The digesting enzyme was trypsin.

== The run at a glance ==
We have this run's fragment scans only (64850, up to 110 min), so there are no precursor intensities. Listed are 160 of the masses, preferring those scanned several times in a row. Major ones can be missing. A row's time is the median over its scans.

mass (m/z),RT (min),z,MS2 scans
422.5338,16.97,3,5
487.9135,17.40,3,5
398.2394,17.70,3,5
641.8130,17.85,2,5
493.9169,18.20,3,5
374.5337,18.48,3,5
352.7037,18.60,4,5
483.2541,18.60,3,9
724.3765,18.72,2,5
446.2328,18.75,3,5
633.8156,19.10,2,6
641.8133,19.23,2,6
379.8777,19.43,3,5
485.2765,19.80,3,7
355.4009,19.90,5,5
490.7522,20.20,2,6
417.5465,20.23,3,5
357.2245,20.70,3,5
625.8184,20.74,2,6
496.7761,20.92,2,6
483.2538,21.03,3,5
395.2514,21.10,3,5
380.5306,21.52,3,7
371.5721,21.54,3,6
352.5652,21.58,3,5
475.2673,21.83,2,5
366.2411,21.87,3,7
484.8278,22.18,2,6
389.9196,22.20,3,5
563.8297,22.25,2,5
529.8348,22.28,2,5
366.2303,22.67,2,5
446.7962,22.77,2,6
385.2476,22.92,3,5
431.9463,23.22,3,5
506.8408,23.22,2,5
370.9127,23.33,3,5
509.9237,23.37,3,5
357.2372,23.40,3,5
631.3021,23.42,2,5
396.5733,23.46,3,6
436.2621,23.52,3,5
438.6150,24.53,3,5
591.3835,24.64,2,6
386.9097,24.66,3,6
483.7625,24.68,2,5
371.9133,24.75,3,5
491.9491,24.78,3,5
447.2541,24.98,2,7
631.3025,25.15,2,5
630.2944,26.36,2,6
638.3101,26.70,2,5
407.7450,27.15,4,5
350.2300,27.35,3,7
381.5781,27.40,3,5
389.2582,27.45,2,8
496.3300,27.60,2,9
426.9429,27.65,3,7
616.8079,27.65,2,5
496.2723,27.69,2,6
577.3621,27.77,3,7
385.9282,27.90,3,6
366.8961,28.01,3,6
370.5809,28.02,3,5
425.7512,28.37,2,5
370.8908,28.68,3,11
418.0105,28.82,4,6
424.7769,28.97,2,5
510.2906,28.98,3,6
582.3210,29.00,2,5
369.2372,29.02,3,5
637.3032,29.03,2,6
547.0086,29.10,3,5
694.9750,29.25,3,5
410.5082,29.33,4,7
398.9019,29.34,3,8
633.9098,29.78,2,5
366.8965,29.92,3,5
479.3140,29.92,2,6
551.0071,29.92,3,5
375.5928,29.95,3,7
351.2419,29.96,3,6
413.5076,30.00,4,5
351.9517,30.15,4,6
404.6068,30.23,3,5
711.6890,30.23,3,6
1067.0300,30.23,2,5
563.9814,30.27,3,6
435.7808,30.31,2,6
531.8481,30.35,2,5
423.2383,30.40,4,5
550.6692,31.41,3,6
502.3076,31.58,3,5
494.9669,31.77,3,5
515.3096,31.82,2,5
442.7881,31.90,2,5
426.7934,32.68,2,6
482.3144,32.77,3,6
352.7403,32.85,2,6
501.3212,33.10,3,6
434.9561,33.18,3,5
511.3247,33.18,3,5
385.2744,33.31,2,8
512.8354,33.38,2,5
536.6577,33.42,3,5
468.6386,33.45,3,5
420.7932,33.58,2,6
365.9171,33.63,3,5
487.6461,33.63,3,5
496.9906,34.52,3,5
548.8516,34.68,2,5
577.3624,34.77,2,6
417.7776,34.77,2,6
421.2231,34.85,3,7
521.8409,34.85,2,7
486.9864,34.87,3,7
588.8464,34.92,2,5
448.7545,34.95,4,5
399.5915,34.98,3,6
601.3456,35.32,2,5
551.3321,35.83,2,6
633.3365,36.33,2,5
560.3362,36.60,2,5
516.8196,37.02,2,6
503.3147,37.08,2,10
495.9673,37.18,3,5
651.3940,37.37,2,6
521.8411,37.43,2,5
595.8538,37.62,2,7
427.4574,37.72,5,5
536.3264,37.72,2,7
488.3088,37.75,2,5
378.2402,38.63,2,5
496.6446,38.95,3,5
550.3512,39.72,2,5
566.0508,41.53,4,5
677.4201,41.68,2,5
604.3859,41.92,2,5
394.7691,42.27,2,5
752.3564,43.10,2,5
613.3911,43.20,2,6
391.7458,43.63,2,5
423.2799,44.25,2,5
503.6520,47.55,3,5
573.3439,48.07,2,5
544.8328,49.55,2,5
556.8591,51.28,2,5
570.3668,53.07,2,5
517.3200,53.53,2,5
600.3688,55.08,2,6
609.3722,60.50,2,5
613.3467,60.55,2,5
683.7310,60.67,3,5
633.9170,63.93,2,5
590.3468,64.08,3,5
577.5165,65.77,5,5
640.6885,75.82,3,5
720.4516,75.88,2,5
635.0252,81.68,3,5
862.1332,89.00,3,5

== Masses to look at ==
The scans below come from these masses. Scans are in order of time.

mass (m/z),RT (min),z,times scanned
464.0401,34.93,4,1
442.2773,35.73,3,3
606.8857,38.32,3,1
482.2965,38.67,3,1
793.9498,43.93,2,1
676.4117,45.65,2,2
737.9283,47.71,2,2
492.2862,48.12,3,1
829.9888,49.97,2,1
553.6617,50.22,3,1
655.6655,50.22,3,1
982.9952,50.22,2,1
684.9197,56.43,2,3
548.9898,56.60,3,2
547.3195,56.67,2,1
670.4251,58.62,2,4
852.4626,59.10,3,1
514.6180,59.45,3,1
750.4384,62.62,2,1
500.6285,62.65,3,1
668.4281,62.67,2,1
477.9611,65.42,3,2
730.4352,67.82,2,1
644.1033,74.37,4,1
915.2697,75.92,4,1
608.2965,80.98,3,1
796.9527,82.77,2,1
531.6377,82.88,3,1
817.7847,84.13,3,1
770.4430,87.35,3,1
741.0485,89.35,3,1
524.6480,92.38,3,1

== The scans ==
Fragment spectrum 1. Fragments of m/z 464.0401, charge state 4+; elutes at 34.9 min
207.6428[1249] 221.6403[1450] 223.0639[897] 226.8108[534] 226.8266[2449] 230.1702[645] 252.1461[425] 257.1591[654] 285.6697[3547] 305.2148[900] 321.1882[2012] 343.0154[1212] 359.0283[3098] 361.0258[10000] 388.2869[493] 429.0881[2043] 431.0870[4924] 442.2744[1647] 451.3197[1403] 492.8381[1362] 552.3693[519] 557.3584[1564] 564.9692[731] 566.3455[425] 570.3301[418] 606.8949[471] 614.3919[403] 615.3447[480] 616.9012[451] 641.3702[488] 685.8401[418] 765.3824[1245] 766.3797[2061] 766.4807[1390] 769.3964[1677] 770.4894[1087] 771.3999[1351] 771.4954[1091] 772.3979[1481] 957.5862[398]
What it could be:
- [TMTpro]-HAGAVETK[TMTpro]K[TMTpro] [0.99]
Annotated peaks: 221.64 b1++ | 257.16 b2++ | 285.67 b3++ | 305.21 cleaved tag | 321.19 b4++ | 442.27 b1+ | 451.32 y1+ | 492.84 y3++ | 557.36 y4++ | 570.33 b3+ | 606.89 y5++ | 641.37 b4+

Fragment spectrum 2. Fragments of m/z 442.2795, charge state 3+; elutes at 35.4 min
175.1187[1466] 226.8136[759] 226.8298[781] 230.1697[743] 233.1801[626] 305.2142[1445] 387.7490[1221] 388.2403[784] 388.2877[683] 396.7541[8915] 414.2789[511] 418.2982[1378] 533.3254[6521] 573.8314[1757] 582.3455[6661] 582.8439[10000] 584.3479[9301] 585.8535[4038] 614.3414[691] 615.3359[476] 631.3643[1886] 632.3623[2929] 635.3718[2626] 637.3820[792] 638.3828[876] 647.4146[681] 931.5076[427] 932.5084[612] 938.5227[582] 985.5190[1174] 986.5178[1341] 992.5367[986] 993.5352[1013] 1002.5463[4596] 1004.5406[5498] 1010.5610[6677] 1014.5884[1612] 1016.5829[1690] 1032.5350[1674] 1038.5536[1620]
What it could be: unknown

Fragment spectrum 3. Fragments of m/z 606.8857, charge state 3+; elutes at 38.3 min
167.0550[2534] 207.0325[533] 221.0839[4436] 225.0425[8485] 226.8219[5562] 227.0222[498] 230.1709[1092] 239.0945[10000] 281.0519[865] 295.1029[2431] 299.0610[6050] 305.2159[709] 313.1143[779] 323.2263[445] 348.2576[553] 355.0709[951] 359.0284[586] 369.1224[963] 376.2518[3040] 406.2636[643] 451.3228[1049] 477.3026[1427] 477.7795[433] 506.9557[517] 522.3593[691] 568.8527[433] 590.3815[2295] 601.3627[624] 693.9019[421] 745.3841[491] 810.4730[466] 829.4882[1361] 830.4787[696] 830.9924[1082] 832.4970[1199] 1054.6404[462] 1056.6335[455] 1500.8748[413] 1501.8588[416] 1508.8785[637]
What it could be: unknown

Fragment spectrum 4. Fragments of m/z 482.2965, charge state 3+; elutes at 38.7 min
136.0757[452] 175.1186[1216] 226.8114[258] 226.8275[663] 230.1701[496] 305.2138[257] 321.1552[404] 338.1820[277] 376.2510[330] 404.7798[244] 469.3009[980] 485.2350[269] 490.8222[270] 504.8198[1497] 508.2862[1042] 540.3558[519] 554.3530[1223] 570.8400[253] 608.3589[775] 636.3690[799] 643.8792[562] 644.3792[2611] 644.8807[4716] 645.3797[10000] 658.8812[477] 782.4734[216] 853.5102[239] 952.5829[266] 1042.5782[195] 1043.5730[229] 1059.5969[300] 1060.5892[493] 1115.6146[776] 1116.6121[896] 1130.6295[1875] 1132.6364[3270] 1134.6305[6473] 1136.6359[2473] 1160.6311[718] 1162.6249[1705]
What it could be:
- [TMTpro]-AK[TMTpro]Q[Deamidated]AVYR [0.99]
Annotated peaks: 136.08 imm(Y) | 175.12 y1+ | 305.21 cleaved tag | 321.16 y2-NH3+ | 338.18 y2+ | 376.25 b1+ | 404.78 b2++ | 469.30 b3++ | 504.82 b4++ | 508.29 y4+ | 554.35 b5++

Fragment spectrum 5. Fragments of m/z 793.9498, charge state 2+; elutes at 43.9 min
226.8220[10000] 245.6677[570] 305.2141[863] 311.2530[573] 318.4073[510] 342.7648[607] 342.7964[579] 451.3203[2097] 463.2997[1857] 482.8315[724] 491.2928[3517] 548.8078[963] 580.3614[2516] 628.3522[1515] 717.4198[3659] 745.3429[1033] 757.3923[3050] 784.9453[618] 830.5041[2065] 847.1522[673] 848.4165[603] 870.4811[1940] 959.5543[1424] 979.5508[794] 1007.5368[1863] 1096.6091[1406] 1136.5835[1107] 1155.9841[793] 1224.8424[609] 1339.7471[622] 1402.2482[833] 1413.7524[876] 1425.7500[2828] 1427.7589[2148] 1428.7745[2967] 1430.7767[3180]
What it could be:
- [TMTpro]-WHELHEK[TMTpro] [0.99]
Annotated peaks: 305.21 cleaved tag | 451.32 y1+ | 463.30 a1+ | 491.29 b1+ | 548.81 y6++ | 580.36 y2+ | 628.35 b2+ | 717.42 y3+ | 757.39 b3+ | 784.95 precursor-H2O++ | 830.50 y4+ | 870.48 b4+ | 959.55 y5+ | 1007.54 b5+ | 1096.61 y6+ | 1136.58 b6+

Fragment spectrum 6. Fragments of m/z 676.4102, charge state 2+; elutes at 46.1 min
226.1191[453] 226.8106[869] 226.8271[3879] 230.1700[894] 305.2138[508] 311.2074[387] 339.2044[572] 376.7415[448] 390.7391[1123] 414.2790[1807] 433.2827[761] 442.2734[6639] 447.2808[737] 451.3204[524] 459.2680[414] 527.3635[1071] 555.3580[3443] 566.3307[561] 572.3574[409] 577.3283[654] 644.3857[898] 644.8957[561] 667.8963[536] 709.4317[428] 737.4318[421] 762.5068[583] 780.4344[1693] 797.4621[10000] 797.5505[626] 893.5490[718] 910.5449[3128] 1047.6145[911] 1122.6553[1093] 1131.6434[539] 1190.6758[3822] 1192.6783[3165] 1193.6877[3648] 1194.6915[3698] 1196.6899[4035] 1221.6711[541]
What it could be:
- [TMTpro]-HIPGAIVQGR [0.99]
Annotated peaks: 226.12 int(PGA) | 305.21 cleaved tag | 339.20 int(IPGA) | 390.74 b5++ | 414.28 a1+ | 442.27 b1+ | 447.28 b6++ | 459.27 y4+ | 527.36 a2+ | 555.36 b2+ | 566.33 int(PGAIVQ) | 572.36 y5+ | 667.90 precursor-NH3++ | 709.43 b4+ | 780.43 y8-NH3+ | 797.46 y8+ | 893.55 b6+ | 910.54 y9+

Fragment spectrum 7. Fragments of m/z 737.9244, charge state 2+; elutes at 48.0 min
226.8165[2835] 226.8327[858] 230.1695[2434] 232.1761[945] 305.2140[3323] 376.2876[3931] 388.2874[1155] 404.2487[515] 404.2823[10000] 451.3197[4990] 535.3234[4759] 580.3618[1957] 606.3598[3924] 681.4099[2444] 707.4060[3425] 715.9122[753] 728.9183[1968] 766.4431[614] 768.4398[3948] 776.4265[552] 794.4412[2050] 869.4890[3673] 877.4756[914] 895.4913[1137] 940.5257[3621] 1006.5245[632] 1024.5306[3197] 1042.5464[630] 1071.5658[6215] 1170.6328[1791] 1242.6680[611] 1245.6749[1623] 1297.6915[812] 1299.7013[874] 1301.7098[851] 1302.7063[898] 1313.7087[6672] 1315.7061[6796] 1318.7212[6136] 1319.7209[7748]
What it could be:
- [TMTpro]-VMATSTEK[TMTpro] [0.99]
Annotated peaks: 305.21 cleaved tag | 376.29 a1+ | 404.28 b1+ | 451.32 y1+ | 535.32 b2+ | 580.36 y2+ | 606.36 b3+ | 681.41 y3+ | 707.41 b4+ | 728.92 precursor-H2O++ | 766.44 a5+ | 768.44 y4+ | 776.43 b5-H2O+ | 794.44 b5+ | 869.49 y5+ | 877.48 b6-H2O+ | 895.49 b6+ | 940.53 y6+ | 1006.52 b7-H2O+ | 1024.53 b7+ | 1071.57 y7+

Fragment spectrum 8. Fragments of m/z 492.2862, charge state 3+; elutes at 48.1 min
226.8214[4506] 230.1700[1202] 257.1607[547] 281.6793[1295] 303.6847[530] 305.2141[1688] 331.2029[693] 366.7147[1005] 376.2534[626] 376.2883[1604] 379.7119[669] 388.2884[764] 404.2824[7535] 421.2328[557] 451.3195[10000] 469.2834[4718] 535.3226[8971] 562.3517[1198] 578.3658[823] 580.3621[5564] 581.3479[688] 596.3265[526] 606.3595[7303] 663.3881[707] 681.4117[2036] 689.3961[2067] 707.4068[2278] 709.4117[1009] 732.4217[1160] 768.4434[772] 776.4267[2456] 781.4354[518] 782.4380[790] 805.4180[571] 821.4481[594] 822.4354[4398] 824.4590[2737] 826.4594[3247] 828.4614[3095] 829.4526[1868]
Same neutral mass as scan 7, in a different charge state and at about the same time. Shared peaks include that scan's b1+, b2+, b3+, b4+, y1+, y2+, y3+ and y4+.
What it could be:
- [TMTpro]-VMATSTEK[TMTpro] [0.99]
Annotated peaks: 281.68 y2-H2O++ | 305.21 cleaved tag | 376.29 a1+ | 404.28 b1+ | 451.32 y1+ | 535.32 b2+ | 562.35 y2-H2O+ | 578.37 a3+ | 580.36 y2+ | 606.36 b3+ | 681.41 y3+ | 689.40 b4-H2O+ | 707.41 b4+ | 768.44 y4+ | 776.43 b5-H2O+

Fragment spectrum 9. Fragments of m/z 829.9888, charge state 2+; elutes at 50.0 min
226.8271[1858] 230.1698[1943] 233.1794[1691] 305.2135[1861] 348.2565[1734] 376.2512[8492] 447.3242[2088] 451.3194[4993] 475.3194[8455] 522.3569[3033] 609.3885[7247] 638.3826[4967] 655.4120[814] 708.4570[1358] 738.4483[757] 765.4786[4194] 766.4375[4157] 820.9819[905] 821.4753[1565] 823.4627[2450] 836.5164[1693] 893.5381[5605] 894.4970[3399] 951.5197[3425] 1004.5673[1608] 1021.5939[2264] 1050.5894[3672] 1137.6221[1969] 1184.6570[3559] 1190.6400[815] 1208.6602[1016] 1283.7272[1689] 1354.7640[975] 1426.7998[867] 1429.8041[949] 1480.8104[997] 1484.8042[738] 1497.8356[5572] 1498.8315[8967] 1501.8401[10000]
What it could be:
- [TMTpro]-AVYQGAGVSAK[TMTpro] [0.99]
Annotated peaks: 305.21 cleaved tag | 348.26 a1+ | 376.25 b1+ | 447.32 a2+ | 451.32 y1+ | 475.32 b2+ | 522.36 y2+ | 609.39 y3+ | 638.38 b3+ | 708.46 y4+ | 738.45 a4+ | 765.48 y5+ | 766.44 b4+ | 820.98 precursor-H2O++ | 821.48 precursor-NH3++ | 823.46 b5+ | 836.52 y6+ | 893.54 y7+ | 894.50 b6+ | 951.52 b7+ | 1004.57 y8-NH3+ | 1021.59 y8+ | 1050.59 b8+ | 1137.62 b9+ | 1184.66 y9+ | 1190.64 b10-H2O+ | 1208.66 b10+ | 1283.73 y10+

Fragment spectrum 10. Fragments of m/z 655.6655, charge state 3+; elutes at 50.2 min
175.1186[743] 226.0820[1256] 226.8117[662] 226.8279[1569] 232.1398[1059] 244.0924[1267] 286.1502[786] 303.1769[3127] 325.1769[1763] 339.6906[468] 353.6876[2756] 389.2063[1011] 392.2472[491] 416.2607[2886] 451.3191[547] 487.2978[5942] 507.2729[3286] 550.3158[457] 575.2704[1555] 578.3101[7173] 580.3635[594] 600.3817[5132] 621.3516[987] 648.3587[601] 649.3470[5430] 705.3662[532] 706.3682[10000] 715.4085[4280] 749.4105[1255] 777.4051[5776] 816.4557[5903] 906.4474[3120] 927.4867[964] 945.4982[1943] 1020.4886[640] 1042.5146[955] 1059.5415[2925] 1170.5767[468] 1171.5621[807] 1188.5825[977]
What it could be:
- [TMTpro]-SDAAGAENETDIAIAGR [0.99]
Annotated peaks: 175.12 y1+ | 226.08 int(EN-H2O) | 232.14 y2+ | 244.09 int(EN) | 286.15 y3-NH3+ | 303.18 y3+ | 392.25 b1+ | 416.26 y4+ | 487.30 y5+ | 507.27 b2+ | 550.32 a3+ | 578.31 b3+ | 600.38 y6+ | 621.35 a4+ | 649.35 b4+ | 706.37 b5+ | 715.41 y7+ | 749.41 a6+ | 777.41 b6+ | 816.46 y8+ | 906.45 b7+ | 927.49 y9-H2O+ | 945.50 y9+ | 1020.49 b8+ | 1042.51 y10-NH3+ | 1059.54 y10+ | 1170.58 y11-H2O+ | 1171.56 y11-NH3+ | 1188.58 y11+

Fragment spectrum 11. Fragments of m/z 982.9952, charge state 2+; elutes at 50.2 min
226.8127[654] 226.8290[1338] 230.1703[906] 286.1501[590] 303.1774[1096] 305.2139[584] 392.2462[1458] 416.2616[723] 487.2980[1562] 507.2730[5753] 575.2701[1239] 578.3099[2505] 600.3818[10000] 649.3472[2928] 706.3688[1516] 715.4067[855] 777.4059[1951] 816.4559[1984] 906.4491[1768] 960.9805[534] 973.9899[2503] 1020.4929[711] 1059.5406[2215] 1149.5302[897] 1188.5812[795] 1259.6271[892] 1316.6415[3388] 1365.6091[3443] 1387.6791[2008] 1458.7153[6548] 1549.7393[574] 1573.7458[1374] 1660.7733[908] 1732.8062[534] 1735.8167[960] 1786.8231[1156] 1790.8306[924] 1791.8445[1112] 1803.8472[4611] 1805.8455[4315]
Same neutral mass as scan 10, at another charge and at about the same time. Shared peaks include that scan's y3+, y4+, y5+, y6+, y7+, y8+, y10+ and y11+.
What it could be:
- [TMTpro]-SDAAGAENETDIAIAGR [0.99]
Annotated peaks: 286.15 y3-NH3+ | 303.18 y3+ | 305.21 cleaved tag | 392.25 b1+ | 416.26 y4+ | 487.30 y5+ | 507.27 b2+ | 578.31 b3+ | 600.38 y6+ | 649.35 b4+ | 706.37 b5+ | 715.41 y7+ | 777.41 b6+ | 816.46 y8+ | 906.45 b7+ | 973.99 precursor-H2O++ | 1020.49 b8+ | 1059.54 y10+ | 1149.53 b9+ | 1188.58 y11+ | 1259.63 y12+ | 1316.64 y13+ | 1365.61 b11+ | 1387.68 y14+ | 1458.72 y15+ | 1549.74 b13+ | 1573.75 y16+

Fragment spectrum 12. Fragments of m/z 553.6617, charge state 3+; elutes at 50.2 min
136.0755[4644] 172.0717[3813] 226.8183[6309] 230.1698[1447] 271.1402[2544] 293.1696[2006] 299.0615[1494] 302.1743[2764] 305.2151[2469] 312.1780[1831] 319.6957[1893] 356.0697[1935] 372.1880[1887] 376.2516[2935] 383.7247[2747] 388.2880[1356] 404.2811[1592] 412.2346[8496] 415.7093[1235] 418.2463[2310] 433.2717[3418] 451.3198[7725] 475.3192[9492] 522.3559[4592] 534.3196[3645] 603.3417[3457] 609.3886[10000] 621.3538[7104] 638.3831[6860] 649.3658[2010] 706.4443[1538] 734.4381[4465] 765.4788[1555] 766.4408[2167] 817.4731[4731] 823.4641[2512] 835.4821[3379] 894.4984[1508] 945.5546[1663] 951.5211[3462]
The same neutral mass as scan 9, in a different charge state and at about the same time. Recurring here: that scan's b4+, b5+, b6+, b7+, y1+, y2+, y3+ and y5+.
What it could be:
- [TMTpro]-AVYQGAGVSAK[TMTpro] [0.99]
Annotated peaks: 136.08 imm(Y) | 305.22 cleaved tag | 376.25 b1+ | 451.32 y1+ | 475.32 b2+ | 522.36 y2+ | 609.39 y3+ | 638.38 b3+ | 765.48 y5+ | 766.44 b4+ | 823.46 b5+ | 894.50 b6+ | 951.52 b7+

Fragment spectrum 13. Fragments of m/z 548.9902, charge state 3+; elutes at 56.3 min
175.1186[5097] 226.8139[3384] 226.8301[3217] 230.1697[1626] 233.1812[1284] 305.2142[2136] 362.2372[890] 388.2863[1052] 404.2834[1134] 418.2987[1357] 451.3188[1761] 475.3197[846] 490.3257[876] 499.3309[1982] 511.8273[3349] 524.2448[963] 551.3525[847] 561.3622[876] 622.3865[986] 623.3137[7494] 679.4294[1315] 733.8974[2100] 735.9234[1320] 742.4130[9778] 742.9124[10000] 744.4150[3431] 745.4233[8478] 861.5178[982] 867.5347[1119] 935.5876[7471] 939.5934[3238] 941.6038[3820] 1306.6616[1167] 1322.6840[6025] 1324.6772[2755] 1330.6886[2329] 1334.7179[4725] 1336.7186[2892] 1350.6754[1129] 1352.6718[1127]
What it could be:
- [TMTpro]-GIK[TMTpro]DVSFDR [0.99]
Annotated peaks: 175.12 y1+ | 305.21 cleaved tag | 362.24 b1+ | 475.32 b2+ | 511.83 b4++ | 524.24 y4+ | 561.36 b5++ | 623.31 y5+ | 735.92 b8++

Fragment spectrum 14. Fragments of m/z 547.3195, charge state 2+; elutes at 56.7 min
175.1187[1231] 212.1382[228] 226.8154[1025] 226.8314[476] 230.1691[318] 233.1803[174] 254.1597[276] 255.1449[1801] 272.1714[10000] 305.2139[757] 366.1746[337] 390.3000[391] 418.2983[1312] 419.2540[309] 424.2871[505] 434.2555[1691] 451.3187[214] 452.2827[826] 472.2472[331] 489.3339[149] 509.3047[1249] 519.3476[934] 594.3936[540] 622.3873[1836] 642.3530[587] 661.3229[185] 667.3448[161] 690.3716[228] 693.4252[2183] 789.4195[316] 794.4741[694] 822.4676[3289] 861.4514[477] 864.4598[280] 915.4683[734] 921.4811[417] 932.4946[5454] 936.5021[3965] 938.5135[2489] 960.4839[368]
What it could be:
- [TMTpro]-FGIAEPR [0.99]
Annotated peaks: 175.12 y1+ | 254.16 y2-H2O+ | 255.14 y2-NH3+ | 272.17 y2+ | 305.21 cleaved tag | 424.29 a1+ | 452.28 b1+ | 472.25 y4+ | 509.30 b2+ | 594.39 a3+ | 622.39 b3+ | 642.35 y6+ | 693.43 b4+ | 794.47 a5+ | 822.47 b5+

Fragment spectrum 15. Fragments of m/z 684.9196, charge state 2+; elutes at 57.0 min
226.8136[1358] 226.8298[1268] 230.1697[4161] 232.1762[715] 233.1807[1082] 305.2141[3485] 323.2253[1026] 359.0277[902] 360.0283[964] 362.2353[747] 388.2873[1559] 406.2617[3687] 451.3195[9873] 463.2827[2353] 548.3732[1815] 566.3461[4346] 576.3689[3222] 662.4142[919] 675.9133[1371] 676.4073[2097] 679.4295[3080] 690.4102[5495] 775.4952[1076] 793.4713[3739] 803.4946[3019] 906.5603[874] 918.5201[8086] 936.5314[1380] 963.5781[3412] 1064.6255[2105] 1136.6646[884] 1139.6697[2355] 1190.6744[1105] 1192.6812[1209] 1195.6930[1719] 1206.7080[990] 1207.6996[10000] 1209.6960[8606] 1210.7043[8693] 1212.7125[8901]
What it could be:
- [TMTpro]-TGLNLDK[TMTpro] [0.95]
Annotated peaks: 305.21 cleaved tag | 406.26 b1+ | 451.32 y1+ | 463.28 b2+ | 548.37 a3+ | 566.35 y2+ | 576.37 b3+ | 662.41 a4+ | 675.91 precursor-H2O++ | 676.41 precursor-NH3++ | 679.43 y3+ | 690.41 b4+ | 775.50 a5+ | 793.47 y4+ | 803.49 b5+ | 906.56 y5+ | 918.52 b6+ | 963.58 y6+

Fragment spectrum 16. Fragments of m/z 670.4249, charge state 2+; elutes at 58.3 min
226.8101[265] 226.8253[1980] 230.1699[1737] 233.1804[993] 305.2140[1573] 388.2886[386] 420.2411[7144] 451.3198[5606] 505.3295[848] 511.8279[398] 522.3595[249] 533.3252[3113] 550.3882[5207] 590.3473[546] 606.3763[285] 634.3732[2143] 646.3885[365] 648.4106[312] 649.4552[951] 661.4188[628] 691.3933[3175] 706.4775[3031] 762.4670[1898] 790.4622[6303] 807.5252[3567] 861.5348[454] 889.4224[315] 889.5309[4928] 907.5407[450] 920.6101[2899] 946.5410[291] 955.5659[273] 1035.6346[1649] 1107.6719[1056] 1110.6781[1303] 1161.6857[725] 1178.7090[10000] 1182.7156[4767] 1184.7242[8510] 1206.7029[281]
What it could be:
- [TMTpro]-DITGVVK[TMTpro] [0.99]
Annotated peaks: 305.21 cleaved tag | 420.24 b1+ | 451.32 y1+ | 505.33 a2+ | 533.33 b2+ | 550.39 y2+ | 606.38 a3+ | 634.37 b3+ | 649.46 y3+ | 661.42 precursor-H2O++ | 691.39 b4+ | 706.48 y4+ | 762.47 a5+ | 790.46 b5+ | 807.53 y5+ | 861.53 a6+ | 889.53 b6+ | 920.61 y6+

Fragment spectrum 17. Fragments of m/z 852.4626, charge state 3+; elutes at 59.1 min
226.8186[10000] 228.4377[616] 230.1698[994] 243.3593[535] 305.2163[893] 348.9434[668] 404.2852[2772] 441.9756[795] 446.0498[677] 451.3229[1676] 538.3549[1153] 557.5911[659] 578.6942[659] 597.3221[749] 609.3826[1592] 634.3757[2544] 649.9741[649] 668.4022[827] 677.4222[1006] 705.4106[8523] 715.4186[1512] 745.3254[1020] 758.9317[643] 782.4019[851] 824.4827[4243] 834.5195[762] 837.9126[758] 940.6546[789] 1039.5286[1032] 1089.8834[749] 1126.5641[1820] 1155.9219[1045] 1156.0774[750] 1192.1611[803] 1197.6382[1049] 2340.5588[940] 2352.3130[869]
What it could be:
- [TMTpro]-YEGQAWSPDNYGK[TMTpro]K[TMTpro] [0.99]
Annotated peaks: 305.22 cleaved tag | 451.32 y1+ | 597.32 b2+ | 609.38 y5++ | 715.42 y7++ | 758.93 y8++ | 782.40 b4+ | 940.65 y3+ | 1039.53 b6+ | 1126.56 b7+

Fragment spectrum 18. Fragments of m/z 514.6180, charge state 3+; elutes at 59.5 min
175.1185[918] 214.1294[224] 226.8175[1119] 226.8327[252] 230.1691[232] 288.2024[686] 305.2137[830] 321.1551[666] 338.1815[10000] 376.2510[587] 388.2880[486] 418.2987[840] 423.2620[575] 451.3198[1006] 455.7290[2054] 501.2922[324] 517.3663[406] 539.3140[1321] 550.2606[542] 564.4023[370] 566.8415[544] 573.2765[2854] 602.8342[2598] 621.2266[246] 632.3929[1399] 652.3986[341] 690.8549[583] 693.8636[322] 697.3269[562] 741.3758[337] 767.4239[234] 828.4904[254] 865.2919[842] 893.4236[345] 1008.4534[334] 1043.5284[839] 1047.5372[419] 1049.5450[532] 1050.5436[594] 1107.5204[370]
What it could be:
- [TMTpro]-LVDGRFPDYR [0.99]
Annotated peaks: 175.12 y1+ | 214.13 int(GR) | 305.21 cleaved tag | 321.16 y2-NH3+ | 338.18 y2+ | 418.30 b1+ | 423.26 b5++ | 455.73 y7++ | 517.37 b2+ | 550.26 y4+ | 602.83 b8++ | 632.39 b3+ | 697.33 y5+ | 828.49 b5-NH3+ | 893.42 y7-NH3+ | 1008.45 y8-NH3+ | 1107.52 y9-NH3+

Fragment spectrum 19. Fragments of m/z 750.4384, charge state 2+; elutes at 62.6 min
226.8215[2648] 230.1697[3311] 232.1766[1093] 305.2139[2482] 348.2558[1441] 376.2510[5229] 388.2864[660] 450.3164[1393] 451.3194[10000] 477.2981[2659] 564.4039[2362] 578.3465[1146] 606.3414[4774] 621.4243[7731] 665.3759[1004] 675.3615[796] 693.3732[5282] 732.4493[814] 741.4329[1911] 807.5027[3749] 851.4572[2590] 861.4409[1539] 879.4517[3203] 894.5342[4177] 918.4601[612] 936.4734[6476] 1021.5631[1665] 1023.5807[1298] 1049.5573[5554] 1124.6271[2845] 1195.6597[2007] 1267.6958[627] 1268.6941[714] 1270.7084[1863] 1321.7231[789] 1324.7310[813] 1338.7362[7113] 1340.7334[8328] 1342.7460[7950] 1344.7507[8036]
What it could be:
- [TMTpro]-ATESWGIK[TMTpro] [0.99]
Annotated peaks: 305.21 cleaved tag | 348.26 a1+ | 376.25 b1+ | 451.32 y1+ | 477.30 b2+ | 564.40 y2+ | 578.35 a3+ | 606.34 b3+ | 621.42 y3+ | 665.38 a4+ | 675.36 b4-H2O+ | 693.37 b4+ | 741.43 precursor-H2O++ | 807.50 y4+ | 851.46 a5+ | 861.44 b5-H2O+ | 879.45 b5+ | 894.53 y5+ | 918.46 b6-H2O+ | 936.47 b6+ | 1021.56 a7+ | 1023.58 y6+ | 1049.56 b7+ | 1124.63 y7+

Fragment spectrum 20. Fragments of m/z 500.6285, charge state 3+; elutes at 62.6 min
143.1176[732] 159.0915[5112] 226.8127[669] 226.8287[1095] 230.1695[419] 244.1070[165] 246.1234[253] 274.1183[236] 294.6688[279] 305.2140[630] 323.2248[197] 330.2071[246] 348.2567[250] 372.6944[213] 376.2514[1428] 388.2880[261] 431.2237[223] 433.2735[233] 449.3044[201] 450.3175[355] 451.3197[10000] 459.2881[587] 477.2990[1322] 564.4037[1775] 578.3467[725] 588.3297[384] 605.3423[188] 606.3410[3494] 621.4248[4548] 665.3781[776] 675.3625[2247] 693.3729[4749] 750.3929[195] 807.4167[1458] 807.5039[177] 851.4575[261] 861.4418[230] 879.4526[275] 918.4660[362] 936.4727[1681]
The same neutral mass as scan 19, at another charge and at about the same time. Shared peaks include scan 19's b3+, b4+, b5+, b6+, y1+, y2+, y3+ and y4+.
What it could be:
- [TMTpro]-ATESWGIK[TMTpro] [0.99]
Annotated peaks: 159.09 imm(W) | 244.11 int(WG) | 246.12 int(SW-CO) | 274.12 int(SW) | 305.21 cleaved tag | 348.26 a1+ | 376.25 b1+ | 449.30 a2+ | 451.32 y1+ | 459.29 b2-H2O+ | 477.30 b2+ | 564.40 y2+ | 578.35 a3+ | 588.33 b3-H2O+ | 606.34 b3+ | 621.42 y3+ | 665.38 a4+ | 675.36 b4-H2O+ | 693.37 b4+ | 807.50 y4+ | 851.46 a5+ | 861.44 b5-H2O+ | 879.45 b5+ | 918.47 b6-H2O+ | 936.47 b6+

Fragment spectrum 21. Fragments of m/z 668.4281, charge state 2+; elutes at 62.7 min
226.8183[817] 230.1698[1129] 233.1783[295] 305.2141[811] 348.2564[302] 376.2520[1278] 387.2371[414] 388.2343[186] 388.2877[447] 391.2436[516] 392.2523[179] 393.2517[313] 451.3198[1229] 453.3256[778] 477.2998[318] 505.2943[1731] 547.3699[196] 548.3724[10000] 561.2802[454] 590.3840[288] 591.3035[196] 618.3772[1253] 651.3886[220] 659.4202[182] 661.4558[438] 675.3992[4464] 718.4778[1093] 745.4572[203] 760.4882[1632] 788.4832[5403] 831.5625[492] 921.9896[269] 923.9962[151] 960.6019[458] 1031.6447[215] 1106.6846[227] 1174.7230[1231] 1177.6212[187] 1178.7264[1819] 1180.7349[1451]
What it could be:
- [TMTpro]-AELGIPK[TMTpro] [0.99]
Annotated peaks: 305.21 cleaved tag | 348.26 a1+ | 376.25 b1+ | 451.32 y1+ | 477.30 a2+ | 505.29 b2+ | 548.37 y2+ | 590.38 a3+ | 618.38 b3+ | 659.42 precursor-H2O++ | 661.46 y3+ | 675.40 b4+ | 718.48 y4+ | 760.49 a5+ | 788.48 b5+ | 831.56 y5+ | 960.60 y6+

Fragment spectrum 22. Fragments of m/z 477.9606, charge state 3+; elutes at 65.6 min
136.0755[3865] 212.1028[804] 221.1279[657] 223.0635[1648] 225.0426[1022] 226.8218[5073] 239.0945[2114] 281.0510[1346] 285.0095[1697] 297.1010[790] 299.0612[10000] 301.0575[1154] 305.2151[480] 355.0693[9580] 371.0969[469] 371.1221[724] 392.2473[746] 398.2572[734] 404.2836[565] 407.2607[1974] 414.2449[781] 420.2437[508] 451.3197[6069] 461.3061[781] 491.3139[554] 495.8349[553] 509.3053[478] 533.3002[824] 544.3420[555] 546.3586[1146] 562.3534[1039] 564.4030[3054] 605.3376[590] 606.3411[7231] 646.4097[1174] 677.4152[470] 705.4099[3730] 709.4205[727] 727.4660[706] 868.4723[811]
What it could be:
- [TMTpro]-SVDVYLK[TMTpro] [0.99]
Annotated peaks: 136.08 imm(Y) | 305.22 cleaved tag | 392.25 b1+ | 451.32 y1+ | 491.31 b2+ | 564.40 y2+ | 606.34 b3+ | 677.42 a4+ | 705.41 b4+ | 727.47 y3+ | 868.47 b5+

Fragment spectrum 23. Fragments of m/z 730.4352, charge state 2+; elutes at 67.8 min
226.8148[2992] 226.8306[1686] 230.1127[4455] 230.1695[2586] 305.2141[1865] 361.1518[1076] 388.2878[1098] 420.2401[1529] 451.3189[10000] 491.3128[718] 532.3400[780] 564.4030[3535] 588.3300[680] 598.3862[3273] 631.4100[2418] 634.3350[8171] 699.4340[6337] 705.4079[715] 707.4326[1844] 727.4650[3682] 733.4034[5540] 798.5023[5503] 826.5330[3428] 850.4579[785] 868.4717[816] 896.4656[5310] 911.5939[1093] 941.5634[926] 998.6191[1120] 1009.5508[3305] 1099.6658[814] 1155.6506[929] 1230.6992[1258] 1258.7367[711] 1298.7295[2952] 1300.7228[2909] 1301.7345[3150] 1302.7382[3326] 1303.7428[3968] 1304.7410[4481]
Against scan 22, the neutral mass is about 28.00 Da heavier. Recurring here: scan 22's y1+, y2+ and y3+. Moved by the same mass: scan 22's b1+ to 420.24, b3+ to 634.34, b4+ to 733.40, b5+ to 896.47.
What it could be:
- [TMTpro]-S[Formyl]VDVYLK[TMTpro] [0.90]
Annotated peaks: 305.21 cleaved tag | 420.24 b1+ | 451.32 y1+ | 491.31 a2+ | 564.40 y2+ | 634.34 b3+ | 705.41 a4+ | 727.47 y3+ | 733.40 b4+ | 826.53 y4+ | 868.47 a5+ | 896.47 b5+ | 941.56 y5+ | 1009.55 b6+

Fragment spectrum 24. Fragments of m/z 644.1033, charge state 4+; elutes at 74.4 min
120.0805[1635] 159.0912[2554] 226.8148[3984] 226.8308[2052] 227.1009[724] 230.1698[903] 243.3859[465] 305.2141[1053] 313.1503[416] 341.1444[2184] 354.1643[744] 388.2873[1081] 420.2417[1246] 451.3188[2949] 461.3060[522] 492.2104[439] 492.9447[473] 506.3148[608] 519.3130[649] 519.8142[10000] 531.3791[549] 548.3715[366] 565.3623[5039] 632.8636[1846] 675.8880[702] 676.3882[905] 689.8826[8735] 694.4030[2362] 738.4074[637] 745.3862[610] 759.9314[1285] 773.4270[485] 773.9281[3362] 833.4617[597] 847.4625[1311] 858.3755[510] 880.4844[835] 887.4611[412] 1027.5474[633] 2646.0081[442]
What it could be:
- [TMTpro]-DWK[TMTpro]PENPAFWENK[TMTpro] [0.99]
Annotated peaks: 120.08 imm(F) | 159.09 imm(W) | 227.10 int(PE) | 305.21 cleaved tag | 341.14 int(PEN) | 420.24 b1+ | 451.32 y1+ | 519.81 b3++ | 565.36 y2+ | 632.86 b5++ | 676.39 y3-H2O+ | 689.88 b6++ | 694.40 y3+ | 738.41 b7++ | 773.93 b8++ | 847.46 b9++ | 880.48 y4+ | 1027.55 y5+

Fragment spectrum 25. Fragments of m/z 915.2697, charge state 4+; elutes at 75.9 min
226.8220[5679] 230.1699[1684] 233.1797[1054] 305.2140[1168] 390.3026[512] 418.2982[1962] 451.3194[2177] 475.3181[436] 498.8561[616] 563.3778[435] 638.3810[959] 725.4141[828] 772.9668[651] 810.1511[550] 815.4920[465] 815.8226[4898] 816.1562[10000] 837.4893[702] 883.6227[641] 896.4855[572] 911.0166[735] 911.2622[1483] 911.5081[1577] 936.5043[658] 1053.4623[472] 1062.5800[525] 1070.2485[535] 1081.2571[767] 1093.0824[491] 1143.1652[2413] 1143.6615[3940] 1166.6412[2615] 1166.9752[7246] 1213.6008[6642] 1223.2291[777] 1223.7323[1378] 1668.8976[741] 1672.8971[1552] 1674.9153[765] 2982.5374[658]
What it could be:
- [TMTpro]-LGYSGNTTDPK[TMTpro]EIEAAYNELK[TMTpro]K[TMTpro] [0.99]
Annotated peaks: 305.21 cleaved tag | 390.30 a1+ | 418.30 b1+ | 451.32 y1+ | 475.32 b2+ | 498.86 y3++ | 563.38 y4++ | 638.38 b3+ | 725.41 b4+ | 772.97 y8++ | 815.82 y13+++ | 816.16 y13+++ M+1 | 837.49 y9++ | 883.62 y2+ | 896.49 b6+ | 911.02 precursor-NH3++++ | 911.26 precursor-NH3++++ M+1 | 911.51 precursor-NH3++++ M+2 | 936.50 b12++ | 1093.08 b15++ | 1213.60 b9+ | 1223.23 y13++ | 1223.73 y13++ M+1

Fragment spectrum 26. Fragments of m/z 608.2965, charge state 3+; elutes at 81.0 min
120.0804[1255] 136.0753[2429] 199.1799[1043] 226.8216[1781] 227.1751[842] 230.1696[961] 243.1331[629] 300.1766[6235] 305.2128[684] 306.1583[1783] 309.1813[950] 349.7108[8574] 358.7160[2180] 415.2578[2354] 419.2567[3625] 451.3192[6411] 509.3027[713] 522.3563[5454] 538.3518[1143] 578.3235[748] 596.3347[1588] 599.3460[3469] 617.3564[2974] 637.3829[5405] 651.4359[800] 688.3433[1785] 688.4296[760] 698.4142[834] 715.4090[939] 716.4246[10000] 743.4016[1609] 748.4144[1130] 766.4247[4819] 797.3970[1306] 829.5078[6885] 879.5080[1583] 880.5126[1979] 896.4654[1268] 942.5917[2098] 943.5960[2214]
What it could be:
- [TMTpro]-GFSFYNDGPLDMR [0.90]
Annotated peaks: 120.08 imm(F) | 136.08 imm(Y) | 305.21 cleaved tag | 306.16 y2+ | 509.30 b2+ | 578.32 b3-H2O+ | 596.33 b3+ | 688.34 y6+ | 715.41 a4+ | 743.40 b4+
Probably co-isolated: [TMTpro]-NPTVLLIEDAK[TMTpro] [z=3] - 451.32 y1+ | 522.36 y2+ | 617.36 b3+ | 637.38 y3+ | 716.42 b4+ | 766.42 y4+ | 829.51 b5+ | 879.51 y5+ | 942.59 b6+

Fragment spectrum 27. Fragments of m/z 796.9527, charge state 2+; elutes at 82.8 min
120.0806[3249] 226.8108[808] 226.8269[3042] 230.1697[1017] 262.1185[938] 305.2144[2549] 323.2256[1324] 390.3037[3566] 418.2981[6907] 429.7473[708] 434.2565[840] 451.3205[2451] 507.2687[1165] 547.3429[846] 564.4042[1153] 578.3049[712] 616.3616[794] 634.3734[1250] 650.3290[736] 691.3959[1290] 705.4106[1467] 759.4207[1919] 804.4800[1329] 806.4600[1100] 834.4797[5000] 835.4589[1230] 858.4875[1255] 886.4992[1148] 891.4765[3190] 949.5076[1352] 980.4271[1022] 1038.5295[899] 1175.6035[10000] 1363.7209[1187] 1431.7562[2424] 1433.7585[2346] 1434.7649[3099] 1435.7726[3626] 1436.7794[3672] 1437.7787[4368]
What it could be:
- [TMTpro]-LPEDVVNYIAR [0.90]
Annotated peaks: 305.21 cleaved tag | 390.30 a1+ | 418.30 b1+ | 759.42 b4+ | 834.48 y7+ | 858.49 b5+ | 949.51 y8+ | 1175.60 y10+

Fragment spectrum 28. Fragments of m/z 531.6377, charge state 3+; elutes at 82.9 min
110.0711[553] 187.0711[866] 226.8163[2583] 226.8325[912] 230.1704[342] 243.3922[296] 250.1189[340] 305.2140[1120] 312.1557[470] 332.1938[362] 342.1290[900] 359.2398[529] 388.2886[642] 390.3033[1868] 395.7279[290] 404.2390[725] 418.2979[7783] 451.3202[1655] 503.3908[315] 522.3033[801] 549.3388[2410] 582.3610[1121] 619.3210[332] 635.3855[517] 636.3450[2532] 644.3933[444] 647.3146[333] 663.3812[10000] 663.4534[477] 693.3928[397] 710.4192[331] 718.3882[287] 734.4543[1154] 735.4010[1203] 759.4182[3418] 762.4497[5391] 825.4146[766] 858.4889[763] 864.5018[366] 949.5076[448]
The same neutral mass as scan 27, in a different charge state and at about the same time. Recurring here: that scan's b1+, b4+, b5+ and y8+.
What it could be:
- [TMTpro]-LPEDVVNYIAR [0.99]
Annotated peaks: 305.21 cleaved tag | 342.13 int(PED) | 359.24 y3+ | 390.30 a1+ | 418.30 b1+ | 522.30 y4+ | 619.32 y5-NH3+ | 636.35 y5+ | 644.39 b3+ | 718.39 y6-NH3+ | 759.42 b4+ | 858.49 b5+ | 949.51 y8+

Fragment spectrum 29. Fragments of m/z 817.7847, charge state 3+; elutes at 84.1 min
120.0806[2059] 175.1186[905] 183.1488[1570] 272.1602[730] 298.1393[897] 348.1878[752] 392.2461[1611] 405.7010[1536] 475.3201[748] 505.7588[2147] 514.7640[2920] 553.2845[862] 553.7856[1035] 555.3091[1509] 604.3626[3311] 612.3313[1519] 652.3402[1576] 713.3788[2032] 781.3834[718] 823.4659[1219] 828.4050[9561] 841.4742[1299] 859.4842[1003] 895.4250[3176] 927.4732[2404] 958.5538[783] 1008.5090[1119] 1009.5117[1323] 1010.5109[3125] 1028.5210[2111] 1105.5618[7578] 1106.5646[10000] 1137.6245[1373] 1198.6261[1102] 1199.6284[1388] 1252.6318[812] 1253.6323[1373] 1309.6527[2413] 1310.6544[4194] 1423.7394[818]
What it could be:
- [TMTpro]-AVEPGTVLNEGGTVFTVSLTR [0.90]
Annotated peaks: 120.08 imm(F) | 175.12 y1+ | 475.32 b2+ | 604.36 b3+ | 823.47 y7+ | 841.47 b6-H2O+ | 859.48 b6+ | 958.55 b7+ | 1137.62 y11+

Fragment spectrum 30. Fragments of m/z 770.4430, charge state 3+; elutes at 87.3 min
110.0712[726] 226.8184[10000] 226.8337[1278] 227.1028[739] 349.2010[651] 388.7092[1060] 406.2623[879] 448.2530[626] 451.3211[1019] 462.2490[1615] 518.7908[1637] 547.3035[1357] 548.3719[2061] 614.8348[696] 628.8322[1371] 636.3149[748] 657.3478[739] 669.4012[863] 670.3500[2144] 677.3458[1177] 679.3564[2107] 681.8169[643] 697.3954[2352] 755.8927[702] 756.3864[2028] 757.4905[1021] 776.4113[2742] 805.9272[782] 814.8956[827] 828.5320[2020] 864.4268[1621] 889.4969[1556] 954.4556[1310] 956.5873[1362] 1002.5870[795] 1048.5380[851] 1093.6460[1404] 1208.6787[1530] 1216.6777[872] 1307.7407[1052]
What it could be:
- [TMTpro]-N[Deamidated]DAAVLLVDHQAGLLSLVR [0.90]
Annotated peaks: 110.07 imm(H) | 406.26 y8-NH3++ | 677.35 b4+ | 757.49 y7+ | 776.41 b5+ | 828.53 y8+ | 889.50 b6+ | 956.59 y9+ | 1002.59 b7+ | 1093.65 y10+ | 1208.68 y11+ | 1216.68 b9+ | 1307.74 y12+

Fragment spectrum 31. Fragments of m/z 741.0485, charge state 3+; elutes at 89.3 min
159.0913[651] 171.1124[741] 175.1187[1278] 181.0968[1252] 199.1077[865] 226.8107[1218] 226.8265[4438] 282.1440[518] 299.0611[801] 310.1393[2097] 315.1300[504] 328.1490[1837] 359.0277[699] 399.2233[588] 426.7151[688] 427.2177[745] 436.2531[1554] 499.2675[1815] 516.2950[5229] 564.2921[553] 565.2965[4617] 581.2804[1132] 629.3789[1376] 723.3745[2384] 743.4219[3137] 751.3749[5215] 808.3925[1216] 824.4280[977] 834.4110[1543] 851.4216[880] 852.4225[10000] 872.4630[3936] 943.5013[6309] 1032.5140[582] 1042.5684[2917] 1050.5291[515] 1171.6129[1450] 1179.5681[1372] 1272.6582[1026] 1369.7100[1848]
What it could be:
- [TMTpro]-MEWTPTEVAENLPMLR [0.99]
Annotated peaks: 159.09 imm(W) | 171.11 int(VA) | 175.12 y1+ | 181.10 int(TP-H2O) | 199.11 int(TP) | 310.14 int(PTE-H2O) | 315.13 int(AEN) | 328.15 int(PTE) | 427.22 int(PTEV) | 436.25 b1+ | 499.27 y4-NH3+ | 516.30 y4+ | 565.30 b2+ | 629.38 y5+ | 723.37 a3+ | 743.42 y6+ | 751.37 b3+ | 824.43 a4+ | 834.41 b4-H2O+ | 852.42 b4+ | 872.46 y7+ | 943.50 y8+ | 1032.51 b6-H2O+ | 1042.57 y9+ | 1050.53 b6+ | 1171.61 y10+ | 1179.57 b7+ | 1272.66 y11+ | 1369.71 y12+

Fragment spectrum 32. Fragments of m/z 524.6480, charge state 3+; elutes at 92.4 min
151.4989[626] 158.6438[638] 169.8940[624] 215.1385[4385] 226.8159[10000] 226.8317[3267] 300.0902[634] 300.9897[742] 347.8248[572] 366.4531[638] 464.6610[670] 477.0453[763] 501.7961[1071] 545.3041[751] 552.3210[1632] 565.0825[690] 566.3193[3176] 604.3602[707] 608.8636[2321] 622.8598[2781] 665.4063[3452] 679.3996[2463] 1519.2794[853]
What it could be:
- [TMTpro]-IADEIRELLPV [0.99]
Annotated peaks: 215.14 y2+ | 501.80 b6++ | 566.32 b7++ | 604.36 b3+ | 622.86 b8++ | 679.40 b9++

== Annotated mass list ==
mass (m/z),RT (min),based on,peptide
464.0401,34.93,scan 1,[TMTpro]-HAGAVETK[TMTpro]K[TMTpro]
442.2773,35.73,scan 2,no label
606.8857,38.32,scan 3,no label
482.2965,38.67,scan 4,[TMTpro]-AK[TMTpro]Q[Deamidated]AVYR
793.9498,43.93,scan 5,[TMTpro]-WHELHEK[TMTpro]
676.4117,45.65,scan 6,[TMTpro]-HIPGAIVQGR
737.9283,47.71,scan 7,[TMTpro]-VMATSTEK[TMTpro]
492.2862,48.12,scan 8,[TMTpro]-VMATSTEK[TMTpro]
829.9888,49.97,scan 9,[TMTpro]-AVYQGAGVSAK[TMTpro]
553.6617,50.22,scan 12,[TMTpro]-AVYQGAGVSAK[TMTpro]
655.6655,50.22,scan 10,[TMTpro]-SDAAGAENETDIAIAGR
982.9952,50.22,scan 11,[TMTpro]-SDAAGAENETDIAIAGR
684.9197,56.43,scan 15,[TMTpro]-TGLNLDK[TMTpro]
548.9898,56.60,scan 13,[TMTpro]-GIK[TMTpro]DVSFDR
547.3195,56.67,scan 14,[TMTpro]-FGIAEPR
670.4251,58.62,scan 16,[TMTpro]-DITGVVK[TMTpro]
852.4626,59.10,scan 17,[TMTpro]-YEGQAWSPDNYGK[TMTpro]K[TMTpro]
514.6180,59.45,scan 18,[TMTpro]-LVDGRFPDYR
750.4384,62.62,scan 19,[TMTpro]-ATESWGIK[TMTpro]
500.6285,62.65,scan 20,[TMTpro]-ATESWGIK[TMTpro]
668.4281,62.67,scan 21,[TMTpro]-AELGIPK[TMTpro]
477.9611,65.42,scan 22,[TMTpro]-SVDVYLK[TMTpro]
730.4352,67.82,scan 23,[TMTpro]-S[Formyl]VDVYLK[TMTpro]
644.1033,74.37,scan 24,[TMTpro]-DWK[TMTpro]PENPAFWENK[TMTpro]
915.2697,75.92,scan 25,[TMTpro]-LGYSGNTTDPK[TMTpro]EIEAAYNELK[TMTpro]K[TMTpro]
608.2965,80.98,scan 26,[TMTpro]-GFSFYNDGPLDMR
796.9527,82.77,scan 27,[TMTpro]-LPEDVVNYIAR
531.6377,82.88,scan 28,[TMTpro]-LPEDVVNYIAR
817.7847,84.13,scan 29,[TMTpro]-AVEPGTVLNEGGTVFTVSLTR
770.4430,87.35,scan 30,[TMTpro]-N[Deamidated]DAAVLLVDHQAGLLSLVR
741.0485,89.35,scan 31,[TMTpro]-MEWTPTEVAENLPMLR
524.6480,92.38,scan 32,[TMTpro]-IADEIRELLPV